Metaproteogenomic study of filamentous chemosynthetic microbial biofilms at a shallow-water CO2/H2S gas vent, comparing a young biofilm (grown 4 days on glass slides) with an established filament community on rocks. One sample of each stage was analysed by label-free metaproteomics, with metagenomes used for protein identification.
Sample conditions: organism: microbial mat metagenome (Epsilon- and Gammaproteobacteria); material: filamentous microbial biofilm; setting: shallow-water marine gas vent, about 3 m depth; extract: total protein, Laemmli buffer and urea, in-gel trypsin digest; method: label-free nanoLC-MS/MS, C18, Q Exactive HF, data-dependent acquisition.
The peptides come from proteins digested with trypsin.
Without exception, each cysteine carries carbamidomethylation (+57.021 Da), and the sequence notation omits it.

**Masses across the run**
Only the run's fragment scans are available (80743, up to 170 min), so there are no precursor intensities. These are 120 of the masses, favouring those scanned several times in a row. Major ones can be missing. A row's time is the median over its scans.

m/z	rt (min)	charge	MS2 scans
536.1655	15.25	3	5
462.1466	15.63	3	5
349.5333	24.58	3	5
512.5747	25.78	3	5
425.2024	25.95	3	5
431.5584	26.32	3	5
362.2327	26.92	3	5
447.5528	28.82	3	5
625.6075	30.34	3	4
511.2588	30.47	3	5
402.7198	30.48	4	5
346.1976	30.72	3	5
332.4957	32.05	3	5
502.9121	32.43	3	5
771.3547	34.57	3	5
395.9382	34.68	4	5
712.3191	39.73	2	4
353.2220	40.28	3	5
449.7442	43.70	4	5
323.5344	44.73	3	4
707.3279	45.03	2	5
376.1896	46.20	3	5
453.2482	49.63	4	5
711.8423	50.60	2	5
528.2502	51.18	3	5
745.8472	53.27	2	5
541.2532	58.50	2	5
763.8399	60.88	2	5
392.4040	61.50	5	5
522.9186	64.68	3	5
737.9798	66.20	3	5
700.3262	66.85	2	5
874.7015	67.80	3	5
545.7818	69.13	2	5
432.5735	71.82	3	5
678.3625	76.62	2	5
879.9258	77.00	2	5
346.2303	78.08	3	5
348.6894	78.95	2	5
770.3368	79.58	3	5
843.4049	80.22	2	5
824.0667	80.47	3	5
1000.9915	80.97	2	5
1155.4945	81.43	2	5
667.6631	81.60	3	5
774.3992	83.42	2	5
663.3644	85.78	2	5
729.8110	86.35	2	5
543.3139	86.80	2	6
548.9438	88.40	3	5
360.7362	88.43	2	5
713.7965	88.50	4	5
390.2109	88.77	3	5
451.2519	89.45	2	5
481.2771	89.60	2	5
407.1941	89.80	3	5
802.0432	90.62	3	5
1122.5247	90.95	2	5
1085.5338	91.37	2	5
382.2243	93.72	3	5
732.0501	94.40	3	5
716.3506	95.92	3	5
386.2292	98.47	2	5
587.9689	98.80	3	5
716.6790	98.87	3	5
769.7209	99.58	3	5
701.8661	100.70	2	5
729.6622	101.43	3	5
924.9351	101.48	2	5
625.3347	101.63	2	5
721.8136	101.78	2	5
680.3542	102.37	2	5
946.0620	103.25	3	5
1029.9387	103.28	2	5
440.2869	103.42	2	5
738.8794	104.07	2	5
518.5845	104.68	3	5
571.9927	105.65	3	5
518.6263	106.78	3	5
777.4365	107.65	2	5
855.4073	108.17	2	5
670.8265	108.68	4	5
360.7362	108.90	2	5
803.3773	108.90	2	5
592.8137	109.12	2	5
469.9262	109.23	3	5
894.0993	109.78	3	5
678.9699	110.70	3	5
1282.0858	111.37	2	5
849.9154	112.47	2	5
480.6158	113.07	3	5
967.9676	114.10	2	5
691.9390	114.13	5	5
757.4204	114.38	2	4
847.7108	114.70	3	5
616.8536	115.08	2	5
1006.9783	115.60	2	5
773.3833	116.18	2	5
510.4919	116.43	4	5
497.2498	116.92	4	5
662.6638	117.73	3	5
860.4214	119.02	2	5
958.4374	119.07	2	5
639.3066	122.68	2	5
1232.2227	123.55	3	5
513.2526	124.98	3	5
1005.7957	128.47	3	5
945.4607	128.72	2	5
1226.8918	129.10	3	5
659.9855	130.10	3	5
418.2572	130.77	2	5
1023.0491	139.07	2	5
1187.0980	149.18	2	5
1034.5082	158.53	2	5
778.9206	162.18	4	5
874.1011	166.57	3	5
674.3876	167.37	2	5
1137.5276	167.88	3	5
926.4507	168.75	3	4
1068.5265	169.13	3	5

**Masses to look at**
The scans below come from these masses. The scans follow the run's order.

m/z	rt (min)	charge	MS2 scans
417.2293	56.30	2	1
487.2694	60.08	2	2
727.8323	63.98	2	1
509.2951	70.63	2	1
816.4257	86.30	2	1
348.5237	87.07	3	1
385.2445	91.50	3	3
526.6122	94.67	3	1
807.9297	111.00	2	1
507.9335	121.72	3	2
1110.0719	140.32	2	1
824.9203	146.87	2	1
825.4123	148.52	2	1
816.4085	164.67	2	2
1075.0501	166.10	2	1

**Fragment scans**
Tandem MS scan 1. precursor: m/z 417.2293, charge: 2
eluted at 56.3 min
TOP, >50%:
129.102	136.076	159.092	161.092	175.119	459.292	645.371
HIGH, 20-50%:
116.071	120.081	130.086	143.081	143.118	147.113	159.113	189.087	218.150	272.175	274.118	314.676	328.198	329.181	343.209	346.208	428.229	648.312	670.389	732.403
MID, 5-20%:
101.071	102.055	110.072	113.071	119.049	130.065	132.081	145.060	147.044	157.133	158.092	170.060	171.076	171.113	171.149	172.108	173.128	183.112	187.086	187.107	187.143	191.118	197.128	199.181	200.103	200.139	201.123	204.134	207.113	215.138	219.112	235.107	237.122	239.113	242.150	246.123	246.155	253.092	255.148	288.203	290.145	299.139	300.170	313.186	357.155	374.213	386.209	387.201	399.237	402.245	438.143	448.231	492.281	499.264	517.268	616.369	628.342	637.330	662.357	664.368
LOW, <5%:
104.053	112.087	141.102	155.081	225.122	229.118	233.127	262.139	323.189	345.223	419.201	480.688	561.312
Ranking:
#1 TSWIQAK 95%
Peak identities:
ion	m/z
immonium Q	101.07
y1-18	129.10
y1-17	130.09
y1	147.11
immonium W	159.09
a2	161.09
b2-18	171.08
b2	189.09
y2-18	200.14
y2-17	201.12
y2	218.15
IQA internal	313.19
y5-17^2	314.68
y5^2	323.19
y3-18	328.20
y3-17	329.18
y3	346.21
b3-18	357.16
SWI internal	387.20
WIQ internal	428.23
y4	459.29
WIQA internal	499.26
y5-17	628.34
y5	645.37
y6	732.40

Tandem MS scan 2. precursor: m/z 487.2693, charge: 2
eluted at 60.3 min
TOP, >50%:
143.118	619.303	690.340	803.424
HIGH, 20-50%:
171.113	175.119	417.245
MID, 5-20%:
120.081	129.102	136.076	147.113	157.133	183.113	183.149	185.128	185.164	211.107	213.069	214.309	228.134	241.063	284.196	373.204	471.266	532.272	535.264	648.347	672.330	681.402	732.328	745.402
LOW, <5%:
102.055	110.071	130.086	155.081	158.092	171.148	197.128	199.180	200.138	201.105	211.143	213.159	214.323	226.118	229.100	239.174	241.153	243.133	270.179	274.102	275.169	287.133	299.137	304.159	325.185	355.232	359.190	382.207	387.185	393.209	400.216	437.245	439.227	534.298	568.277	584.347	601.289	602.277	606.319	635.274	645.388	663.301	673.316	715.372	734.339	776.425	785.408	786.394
Ranking:
#1 AVIASDLER 50%
#2 AVIASDIER 50%
I/L variants: identical fragment masses.
Peak identities (first sequence):
ion	m/z
immonium E	102.06
a2	143.12
IA-28 internal	157.13
y1-17	158.09
b2	171.11
y1	175.12
IA internal	185.13
VI-28 internal	185.16
VI internal	213.16
LE internal	243.13
ASD internal	274.10
b3	284.20
y2-17	287.13
y2	304.16
b4	355.23
IASD internal	387.19
y7-18^2	393.21
y3-17	400.22
y3	417.25
y4	532.27
y5-18	601.29
y5-17	602.28
y5	619.30
y6-18	672.33
y6-17	673.32
y6	690.34
y7-18	785.41
y7-17	786.39
y7	803.42

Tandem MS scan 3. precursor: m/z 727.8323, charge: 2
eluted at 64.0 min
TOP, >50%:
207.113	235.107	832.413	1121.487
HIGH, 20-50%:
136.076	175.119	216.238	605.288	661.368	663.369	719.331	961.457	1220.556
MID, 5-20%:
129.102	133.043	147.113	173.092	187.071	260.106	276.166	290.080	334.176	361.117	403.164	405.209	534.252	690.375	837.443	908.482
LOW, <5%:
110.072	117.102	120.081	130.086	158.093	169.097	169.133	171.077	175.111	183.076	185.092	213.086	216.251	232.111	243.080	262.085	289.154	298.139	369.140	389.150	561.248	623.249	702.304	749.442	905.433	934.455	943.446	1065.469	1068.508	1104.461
Ranking: no confident match

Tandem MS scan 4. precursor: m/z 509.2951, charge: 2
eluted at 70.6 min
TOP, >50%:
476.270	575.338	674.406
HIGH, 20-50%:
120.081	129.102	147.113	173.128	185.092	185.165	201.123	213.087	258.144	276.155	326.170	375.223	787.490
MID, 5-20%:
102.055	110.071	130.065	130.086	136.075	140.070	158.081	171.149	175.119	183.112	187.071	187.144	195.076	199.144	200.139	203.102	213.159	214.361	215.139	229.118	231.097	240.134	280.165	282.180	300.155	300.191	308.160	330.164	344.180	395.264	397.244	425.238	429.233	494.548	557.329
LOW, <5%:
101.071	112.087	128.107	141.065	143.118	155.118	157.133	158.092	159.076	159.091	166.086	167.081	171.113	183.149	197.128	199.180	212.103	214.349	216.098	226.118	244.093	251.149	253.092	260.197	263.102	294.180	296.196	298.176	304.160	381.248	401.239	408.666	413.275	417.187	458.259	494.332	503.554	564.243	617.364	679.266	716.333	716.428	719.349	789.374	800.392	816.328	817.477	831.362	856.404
Ranking:
#1 ETLVVTVEK 99%
Peak identities:
ion	m/z
a1	102.06
y1-18	129.10
y1-17	130.09
y1	147.11
VV-28 internal	171.15
VT-28 internal	173.13
VT-18 internal	183.11
LV-28 internal	185.17
TL-28 internal	187.14
TL-18 internal	197.13
VV internal	199.14
VT internal	201.12
a2	203.10
b2-18	213.09
LV internal	213.16
TL internal	215.14
VE internal	229.12
b2	231.10
y2-18	258.14
y2	276.16
VVT-18 internal	282.18
VVT internal	300.19
b3-18	326.17
TVE internal	330.16
b3	344.18
y3	375.22
TLVV internal	413.28
b4-18	425.24
VTVE internal	429.23
y4-18	458.26
y4	476.27
y5-18	557.33
y5	575.34
y6	674.41
y7	787.49

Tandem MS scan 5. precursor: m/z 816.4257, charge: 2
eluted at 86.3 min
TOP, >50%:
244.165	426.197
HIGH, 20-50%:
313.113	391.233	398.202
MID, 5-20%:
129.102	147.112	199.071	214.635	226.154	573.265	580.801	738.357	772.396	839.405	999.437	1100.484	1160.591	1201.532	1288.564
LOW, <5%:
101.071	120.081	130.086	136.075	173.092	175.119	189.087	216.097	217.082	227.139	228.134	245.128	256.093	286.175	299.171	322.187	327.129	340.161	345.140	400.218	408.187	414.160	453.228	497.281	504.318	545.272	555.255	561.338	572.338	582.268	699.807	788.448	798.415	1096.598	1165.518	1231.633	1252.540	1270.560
Ranking:
#1 TAINAPM[Oxidation]QGTAADIIK at M+1 70%
Peak identities:
ion	m/z
immonium Q	101.07
y1-18	129.10
y1-17	130.09
y1	147.11
b2	173.09
b3	286.18
b4	400.22
y11^2	580.80
y8	788.45
y11-64	1096.60
y11	1160.59
y12	1231.63

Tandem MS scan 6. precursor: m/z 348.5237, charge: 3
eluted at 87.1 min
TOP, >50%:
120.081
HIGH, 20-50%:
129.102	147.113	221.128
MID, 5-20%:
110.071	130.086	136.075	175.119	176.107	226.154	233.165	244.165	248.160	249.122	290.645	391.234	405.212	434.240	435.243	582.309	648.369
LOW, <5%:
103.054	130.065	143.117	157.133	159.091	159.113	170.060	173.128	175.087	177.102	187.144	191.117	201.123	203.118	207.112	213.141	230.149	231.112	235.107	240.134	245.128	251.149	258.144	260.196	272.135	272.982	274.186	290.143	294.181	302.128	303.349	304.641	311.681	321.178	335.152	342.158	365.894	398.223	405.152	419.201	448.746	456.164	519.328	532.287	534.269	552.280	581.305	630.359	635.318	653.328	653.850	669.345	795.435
Ranking:
#1 FTFEKFPK 99%
Peak identities:
ion	m/z
immonium F	120.08
y1-18	129.10
y1-17	130.09
y1	147.11
a2	221.13
y2-18	226.15
EK-28 internal	230.15
b2-18	231.11
EK-18 internal	240.13
y2	244.17
FP internal	245.13
b2	249.12
EK internal	258.14
y3	391.23
y6^2	398.22
FEK internal	405.21
y7^2	448.75
y4	519.33
FEKF internal	552.28
y5-18	630.36
b5-18	635.32
y5	648.37
b5	653.33
y6	795.44

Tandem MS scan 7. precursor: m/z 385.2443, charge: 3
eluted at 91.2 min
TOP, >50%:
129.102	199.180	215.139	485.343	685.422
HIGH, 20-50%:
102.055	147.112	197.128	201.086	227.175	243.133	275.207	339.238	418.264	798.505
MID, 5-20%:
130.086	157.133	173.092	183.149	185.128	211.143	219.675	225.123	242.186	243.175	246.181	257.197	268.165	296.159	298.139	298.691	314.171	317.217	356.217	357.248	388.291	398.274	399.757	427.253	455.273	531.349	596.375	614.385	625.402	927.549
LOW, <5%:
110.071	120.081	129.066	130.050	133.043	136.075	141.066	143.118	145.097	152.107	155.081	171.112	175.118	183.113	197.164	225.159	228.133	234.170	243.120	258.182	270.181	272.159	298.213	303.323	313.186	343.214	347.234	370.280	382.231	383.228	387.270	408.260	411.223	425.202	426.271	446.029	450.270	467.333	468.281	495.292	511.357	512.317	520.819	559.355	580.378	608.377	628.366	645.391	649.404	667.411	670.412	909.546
Ranking:
#1 LLELAEPLKK 99%
Peak identities:
ion	m/z
immonium E	102.06
y1-18	129.10
y1-17	130.09
y1	147.11
LA-28 internal	157.13
AE-28 internal	173.09
PL-28 internal	183.15
LA internal	185.13
a2	199.18
AE internal	201.09
PL internal	211.14
LE-28 internal	215.14
LE-18 internal	225.12
b2	227.18
LK internal	242.19
LE internal	243.13
y4^2	243.18
y2-18	257.20
y2-17	258.18
y2	275.21
ELA-18 internal	296.16
AEP internal	298.14
y5-18^2	298.69
ELA internal	314.17
PLK internal	339.24
y6^2	343.21
b3	356.22
y3-18	370.28
y3	388.29
y7^2	399.76
LAEP internal	411.22
LELA internal	427.25
y8-18^2	455.27
y4-18	467.33
EPLK internal	468.28
y4	485.34
y9^2	520.82
y5-18	596.38
y5	614.39
y6-18	667.41
y6	685.42
y7	798.51
y8-18	909.55
y8	927.55

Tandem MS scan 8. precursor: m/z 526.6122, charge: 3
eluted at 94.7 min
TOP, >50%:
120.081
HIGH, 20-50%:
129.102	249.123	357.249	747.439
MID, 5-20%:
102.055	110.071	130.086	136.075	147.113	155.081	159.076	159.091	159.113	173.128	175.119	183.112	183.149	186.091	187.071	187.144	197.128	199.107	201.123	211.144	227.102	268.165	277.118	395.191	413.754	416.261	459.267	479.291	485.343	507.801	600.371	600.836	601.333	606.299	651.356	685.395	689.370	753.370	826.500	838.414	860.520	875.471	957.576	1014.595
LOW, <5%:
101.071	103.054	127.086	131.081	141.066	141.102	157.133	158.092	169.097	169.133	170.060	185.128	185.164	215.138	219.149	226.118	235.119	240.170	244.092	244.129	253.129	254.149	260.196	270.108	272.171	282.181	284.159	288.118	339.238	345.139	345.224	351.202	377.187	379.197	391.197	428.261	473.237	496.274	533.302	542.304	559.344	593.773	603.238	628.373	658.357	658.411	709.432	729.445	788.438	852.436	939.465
Ranking:
#1 FQ[Deamidated]TGEGPIFDKPIK 90%
Peak identities:
ion	m/z
immonium E	102.06
immonium F	120.08
GP-28 internal	127.09
y1-18	129.10
y1-17	130.09
TG-28 internal	131.08
TG-18 internal	141.07
y1	147.11
GP internal	155.08
TG internal	159.08
PI-28 internal	183.15
GE internal	187.07
PI internal	211.14
GEG internal	244.09
DK internal	244.13
a2	249.12
y2	260.20
GPI internal	268.17
Q[Deamidated]TG-18 internal	270.11
b2	277.12
Q[Deamidated]TG internal	288.12
y3-18	339.24
TGEG internal	345.14
y3	357.25
FDK internal	391.20
PIFD internal	473.24
y8^2	479.29
y4	485.34
y9^2	507.80
y5	600.37
y11^2	600.84
PIFDK internal	601.33
b6-18	603.24
y12^2	651.36
y6	747.44
y7	860.52
y8	957.58
y9	1014.60

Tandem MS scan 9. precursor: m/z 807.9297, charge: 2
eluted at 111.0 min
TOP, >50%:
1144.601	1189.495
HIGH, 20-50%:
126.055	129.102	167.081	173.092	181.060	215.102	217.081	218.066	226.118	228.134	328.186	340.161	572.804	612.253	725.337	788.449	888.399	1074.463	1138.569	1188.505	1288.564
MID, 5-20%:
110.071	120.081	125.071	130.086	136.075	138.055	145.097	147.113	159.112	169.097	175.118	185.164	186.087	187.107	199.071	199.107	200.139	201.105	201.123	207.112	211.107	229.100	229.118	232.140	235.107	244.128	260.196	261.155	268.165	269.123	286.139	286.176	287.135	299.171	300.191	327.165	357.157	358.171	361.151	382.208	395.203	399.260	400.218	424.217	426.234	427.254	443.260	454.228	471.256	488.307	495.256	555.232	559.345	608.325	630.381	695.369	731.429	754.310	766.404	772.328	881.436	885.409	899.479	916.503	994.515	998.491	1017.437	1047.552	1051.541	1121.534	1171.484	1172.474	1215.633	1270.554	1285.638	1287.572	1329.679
Ranking:
#1 TAINAPMQGTAADIIK 99%
Peak identities:
ion	m/z
y1-18	129.10
y1-17	130.09
a2	145.10
y1	147.11
b2	173.09
TAA-18 internal	226.12
TAA internal	244.13
y2	260.20
b3-18	268.17
QGT-18 internal	269.12
b3	286.18
QGT internal	287.14
AIN internal	299.17
PMQ internal	357.16
QGTA internal	358.17
b4-18	382.21
b4	400.22
a5	443.26
b5-17	454.23
b5	471.26
y4	488.31
y5	559.35
y11^2	572.80
y12^2	608.33
y6	630.38
y7	731.43
y8	788.45
y9-17	899.48
y9	916.50
y10	1047.55
y11	1144.60
y12	1215.63
y13	1329.68

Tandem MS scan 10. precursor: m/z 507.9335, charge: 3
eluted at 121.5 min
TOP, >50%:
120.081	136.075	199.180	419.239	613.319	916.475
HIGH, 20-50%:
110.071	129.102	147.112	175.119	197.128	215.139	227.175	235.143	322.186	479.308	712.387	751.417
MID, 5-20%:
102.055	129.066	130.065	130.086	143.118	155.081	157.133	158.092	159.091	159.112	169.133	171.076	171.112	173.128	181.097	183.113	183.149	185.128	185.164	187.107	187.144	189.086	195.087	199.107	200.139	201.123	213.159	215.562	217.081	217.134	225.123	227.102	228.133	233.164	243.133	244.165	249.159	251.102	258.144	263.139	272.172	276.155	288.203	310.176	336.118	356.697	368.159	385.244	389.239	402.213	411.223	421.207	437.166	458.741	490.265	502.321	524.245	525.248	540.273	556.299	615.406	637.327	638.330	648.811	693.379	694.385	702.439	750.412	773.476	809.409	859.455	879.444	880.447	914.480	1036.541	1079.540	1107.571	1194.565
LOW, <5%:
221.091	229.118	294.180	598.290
Ranking:
#1 ILTDYGFVGHPFR 99%
Peak identities:
ion	m/z
immonium H	110.07
immonium F	120.08
immonium Y	136.08
y1-17	158.09
y1	175.12
LT-28 internal	187.14
TD-28 internal	189.09
GH internal	195.09
LT-18 internal	197.13
a2	199.18
LT internal	215.14
TD internal	217.08
YG internal	221.09
b2	227.18
y2	322.19
DYG internal	336.12
y6^2	356.70
YGF internal	368.16
y3-17	402.21
y3	419.24
TDYG internal	437.17
y8^2	458.74
y9^2	540.27
y4	556.30
y5	613.32
y6	712.39
y7	859.46
y8	916.48
y9	1079.54
y10	1194.57

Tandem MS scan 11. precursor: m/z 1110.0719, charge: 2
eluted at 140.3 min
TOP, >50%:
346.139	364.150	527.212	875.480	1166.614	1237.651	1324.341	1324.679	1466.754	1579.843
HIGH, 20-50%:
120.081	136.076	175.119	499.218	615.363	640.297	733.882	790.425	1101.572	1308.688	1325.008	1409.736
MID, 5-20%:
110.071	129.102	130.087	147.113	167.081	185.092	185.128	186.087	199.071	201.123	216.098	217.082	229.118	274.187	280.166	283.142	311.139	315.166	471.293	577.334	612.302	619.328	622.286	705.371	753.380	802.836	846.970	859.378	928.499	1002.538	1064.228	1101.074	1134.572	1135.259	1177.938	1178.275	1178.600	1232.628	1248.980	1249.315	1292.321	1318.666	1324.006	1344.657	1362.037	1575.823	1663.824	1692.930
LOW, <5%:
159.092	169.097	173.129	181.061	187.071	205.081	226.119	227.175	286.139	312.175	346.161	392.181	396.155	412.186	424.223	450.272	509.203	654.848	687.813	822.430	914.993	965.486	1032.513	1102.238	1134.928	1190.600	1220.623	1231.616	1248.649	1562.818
Ranking:
#1 DTFYIIGTAAGPHPYPLMVR 99%
Peak identities:
ion	m/z
immonium H	110.07
immonium F	120.08
immonium Y	136.08
y1	175.12
b2-18	199.07
b2	217.08
AGP internal	226.12
II internal	227.18
y2	274.19
FY-28 internal	283.14
FY internal	311.14
b3-18	346.14
b3	364.15
TFY internal	412.19
FYI internal	424.22
a4	499.22
b4-18	509.20
b4	527.21
a5	612.30
y5	615.36
y11^2	619.33
b5-18	622.29
b5	640.30
y12^2	654.85
y13^2	705.37
y14^2	733.88
b6	753.38
y15^2	790.43
y16^2	846.97
y7	875.48
y17^2	928.50
y10	1166.61
y11-17	1220.62
y11	1237.65
y12	1308.69
b13	1344.66
y13	1409.74
y14	1466.75
y15-17	1562.82
y15	1579.84
y16	1692.93

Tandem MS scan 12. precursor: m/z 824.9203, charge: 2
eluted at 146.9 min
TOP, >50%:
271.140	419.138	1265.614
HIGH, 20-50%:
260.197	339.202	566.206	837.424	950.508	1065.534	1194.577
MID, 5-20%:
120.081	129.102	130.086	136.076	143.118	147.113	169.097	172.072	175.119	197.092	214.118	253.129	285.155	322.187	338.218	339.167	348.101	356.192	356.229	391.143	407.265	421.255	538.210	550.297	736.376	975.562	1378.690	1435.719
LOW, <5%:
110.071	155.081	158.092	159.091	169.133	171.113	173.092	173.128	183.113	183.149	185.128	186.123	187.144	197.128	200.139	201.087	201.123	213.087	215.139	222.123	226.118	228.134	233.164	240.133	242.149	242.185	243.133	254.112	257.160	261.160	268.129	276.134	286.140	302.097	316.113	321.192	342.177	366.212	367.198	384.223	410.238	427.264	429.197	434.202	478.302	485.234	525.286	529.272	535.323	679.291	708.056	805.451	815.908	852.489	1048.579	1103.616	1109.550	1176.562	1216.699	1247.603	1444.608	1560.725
Ranking:
#1 VNGIAEDLTWEVFR 99%
Peak identities:
ion	m/z
immonium F	120.08
GI-28 internal	143.12
y1-17	158.09
immonium W	159.09
GI internal	171.11
NG internal	172.07
AE-28 internal	173.09
y1	175.12
IA internal	185.13
a2	186.12
LT-28 internal	187.14
b2-17	197.09
LT-18 internal	197.13
AE internal	201.09
b2	214.12
LT internal	215.14
GIA internal	242.15
b3-18	253.13
b3-17	254.11
b3	271.14
NGI internal	285.16
AED internal	316.11
y2	322.19
NGIA internal	356.19
a4	356.23
b4-18	366.21
b4-17	367.20
b4	384.22
y3	421.26
IAED internal	429.20
y4	550.30
y5	736.38
precursor-18^2	815.91
y6	837.42
y7	950.51
y8	1065.53
y9-18	1176.56
y9	1194.58
y10-18	1247.60
y10	1265.61
y11	1378.69
y12	1435.72

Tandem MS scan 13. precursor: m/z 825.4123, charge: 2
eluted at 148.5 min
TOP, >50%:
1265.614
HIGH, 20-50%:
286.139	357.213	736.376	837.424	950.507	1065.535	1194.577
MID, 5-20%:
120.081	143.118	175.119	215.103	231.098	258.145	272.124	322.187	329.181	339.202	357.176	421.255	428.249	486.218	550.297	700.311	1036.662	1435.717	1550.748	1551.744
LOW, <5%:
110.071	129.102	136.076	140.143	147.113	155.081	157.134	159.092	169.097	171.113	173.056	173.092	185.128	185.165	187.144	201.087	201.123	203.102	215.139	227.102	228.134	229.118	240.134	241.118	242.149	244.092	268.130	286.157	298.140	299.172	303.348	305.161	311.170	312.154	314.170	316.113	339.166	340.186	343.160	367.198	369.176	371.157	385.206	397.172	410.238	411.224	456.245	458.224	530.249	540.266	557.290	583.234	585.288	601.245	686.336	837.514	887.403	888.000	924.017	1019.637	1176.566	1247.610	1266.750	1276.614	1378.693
Compared with scan 12, this peptide measures about 0.98 Da heavier. The peaks in common include scan 12's y5, y6, y7, y8, y9, y10, y11 and y12. Moved by the same mass: scan 12's b2 to 215.10, b3 to 272.12, b4 to 385.21.
Ranking:
#1 VN[Deamidated]GIAEDLTWEVFR 99%
Peak identities:
ion	m/z
immonium F	120.08
GI-28 internal	143.12
IA-28 internal	157.13
immonium W	159.09
GI internal	171.11
N[Deamidated]G internal	173.06
AE-28 internal	173.09
y1	175.12
IA internal	185.13
LT-28 internal	187.14
AE internal	201.09
DL-28 internal	201.12
b2	215.10
LT internal	215.14
DL internal	229.12
GIA internal	242.15
b3	272.12
N[Deamidated]GI internal	286.14
y2-17	305.16
IAE internal	314.17
AED internal	316.11
y2	322.19
N[Deamidated]GIA internal	357.18
a4	357.21
b4-18	367.20
b4	385.21
y3	421.26
a5	428.25
b5	456.25
y4	550.30
a6	557.29
b6	585.29
b7	700.31
y5	736.38
y6	837.42
y7	950.51
y8	1065.54
y9-18	1176.57
y9	1194.58
y10-18	1247.61
y10	1265.61
y11	1378.69
y12	1435.72
y13	1550.75
y13+i	1551.74

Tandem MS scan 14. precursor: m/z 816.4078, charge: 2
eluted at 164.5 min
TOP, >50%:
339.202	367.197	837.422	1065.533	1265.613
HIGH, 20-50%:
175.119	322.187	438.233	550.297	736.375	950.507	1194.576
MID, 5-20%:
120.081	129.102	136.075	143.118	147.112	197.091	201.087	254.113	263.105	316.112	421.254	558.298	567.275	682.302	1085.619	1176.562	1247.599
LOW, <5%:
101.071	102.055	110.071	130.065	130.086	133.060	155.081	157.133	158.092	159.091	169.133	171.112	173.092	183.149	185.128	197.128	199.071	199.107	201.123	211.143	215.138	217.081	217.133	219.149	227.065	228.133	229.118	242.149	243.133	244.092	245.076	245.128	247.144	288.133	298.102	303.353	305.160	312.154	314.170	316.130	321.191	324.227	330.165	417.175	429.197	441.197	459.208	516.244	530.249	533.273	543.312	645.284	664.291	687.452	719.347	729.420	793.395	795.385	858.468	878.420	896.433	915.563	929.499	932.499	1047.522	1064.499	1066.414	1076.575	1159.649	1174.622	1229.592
Against scan 12, the neutral mass is about 17.03 Da lighter. Shared peaks include that scan's y3, y4, y5, y6, y7, y8, y9 and y10. Moved by the same mass: that scan's b2 to 197.09, b3 to 254.11, b4 to 367.20.
Ranking:
#1 VN[Ammonia-loss]GIAEDLTWEVFR 70%
Peak identities:
ion	m/z
immonium E	102.06
immonium F	120.08
GI-28 internal	143.12
IA-28 internal	157.13
y1-17	158.09
immonium W	159.09
GI internal	171.11
AE-28 internal	173.09
y1	175.12
IA internal	185.13
b2	197.09
LT-18 internal	197.13
AE internal	201.09
DL-28 internal	201.12
LT internal	215.14
ED-28 internal	217.08
VF-28 internal	219.15
ED-18 internal	227.07
DL internal	229.12
GIA internal	242.15
ED internal	245.08
VF internal	247.14
b3	254.11
TW internal	288.13
AED-18 internal	298.10
y2-17	305.16
DLT-18 internal	312.15
IAE internal	314.17
AED internal	316.11
WE internal	316.13
y2	322.19
DLT internal	330.17
a4	339.20
b4	367.20
TWE internal	417.18
y3	421.25
IAED internal	429.20
b5	438.23
EDLT internal	459.21
DLTW internal	516.24
y8^2	533.27
y4	550.30
b6	567.28
b7-18	664.29
b7	682.30
y5-17	719.35
y5	736.38
b8	795.39
y6	837.42
b9-18	878.42
b9	896.43
y7-18	932.50
y7	950.51
y8-18	1047.52
b10-18	1064.50
y8	1065.53
y9-18	1176.56
y9	1194.58
y10-18	1247.60
y10	1265.61

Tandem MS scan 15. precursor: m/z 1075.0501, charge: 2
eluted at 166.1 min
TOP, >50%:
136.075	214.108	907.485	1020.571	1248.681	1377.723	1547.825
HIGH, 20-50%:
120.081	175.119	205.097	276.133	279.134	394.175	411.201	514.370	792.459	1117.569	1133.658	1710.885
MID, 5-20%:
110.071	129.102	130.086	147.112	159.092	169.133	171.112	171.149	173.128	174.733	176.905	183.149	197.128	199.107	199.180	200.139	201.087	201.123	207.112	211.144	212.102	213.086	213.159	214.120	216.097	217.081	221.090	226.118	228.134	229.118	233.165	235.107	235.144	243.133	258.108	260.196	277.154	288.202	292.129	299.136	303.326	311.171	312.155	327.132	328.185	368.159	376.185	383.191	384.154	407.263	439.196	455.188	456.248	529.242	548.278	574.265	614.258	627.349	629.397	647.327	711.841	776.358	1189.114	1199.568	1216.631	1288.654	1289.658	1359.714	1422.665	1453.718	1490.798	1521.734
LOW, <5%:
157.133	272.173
Ranking:
#1 FGAYYGLEDIIDYDLILR 70%
#2 FGAYYGLEDLIDYDLILR 30%
I/L variants: identical fragment masses.
Peak identities (first sequence):
ion	m/z
immonium F	120.08
immonium Y	136.08
GL internal	171.11
y1	175.12
DI-28 internal	201.12
b2	205.10
AY-28 internal	207.11
YG internal	221.09
DI internal	229.12
AY internal	235.11
LE internal	243.13
b3	276.13
y2	288.20
GAY internal	292.13
YY-28 internal	299.14
YY internal	327.13
YYG internal	384.15
a4	411.20
b4	439.20
GAYY internal	455.19
y4	514.37
y5	629.40
y6	792.46
y7	907.49
y8	1020.57
y9	1133.66
y10	1248.68
y11-18	1359.71
y11	1377.72
y12	1490.80
y13	1547.83
y14	1710.89

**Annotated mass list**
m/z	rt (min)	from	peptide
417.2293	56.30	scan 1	TSWIQAK
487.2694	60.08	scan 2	AVIASDLER (I or L uncertain)
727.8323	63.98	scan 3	not assigned
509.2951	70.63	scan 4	ETLVVTVEK
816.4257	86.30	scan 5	TAINAPM[Oxidation]QGTAADIIK at M+1 (uncertain)
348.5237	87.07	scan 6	FTFEKFPK
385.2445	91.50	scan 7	LLELAEPLKK
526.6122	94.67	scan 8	FQ[Deamidated]TGEGPIFDKPIK
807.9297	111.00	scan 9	TAINAPMQGTAADIIK
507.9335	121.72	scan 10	ILTDYGFVGHPFR
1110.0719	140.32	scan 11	DTFYIIGTAAGPHPYPLMVR
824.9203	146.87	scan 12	VNGIAEDLTWEVFR
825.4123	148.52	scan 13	VN[Deamidated]GIAEDLTWEVFR
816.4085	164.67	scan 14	VN[Ammonia-loss]GIAEDLTWEVFR (uncertain)
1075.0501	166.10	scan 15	FGAYYGLEDIIDYDLILR (I or L uncertain)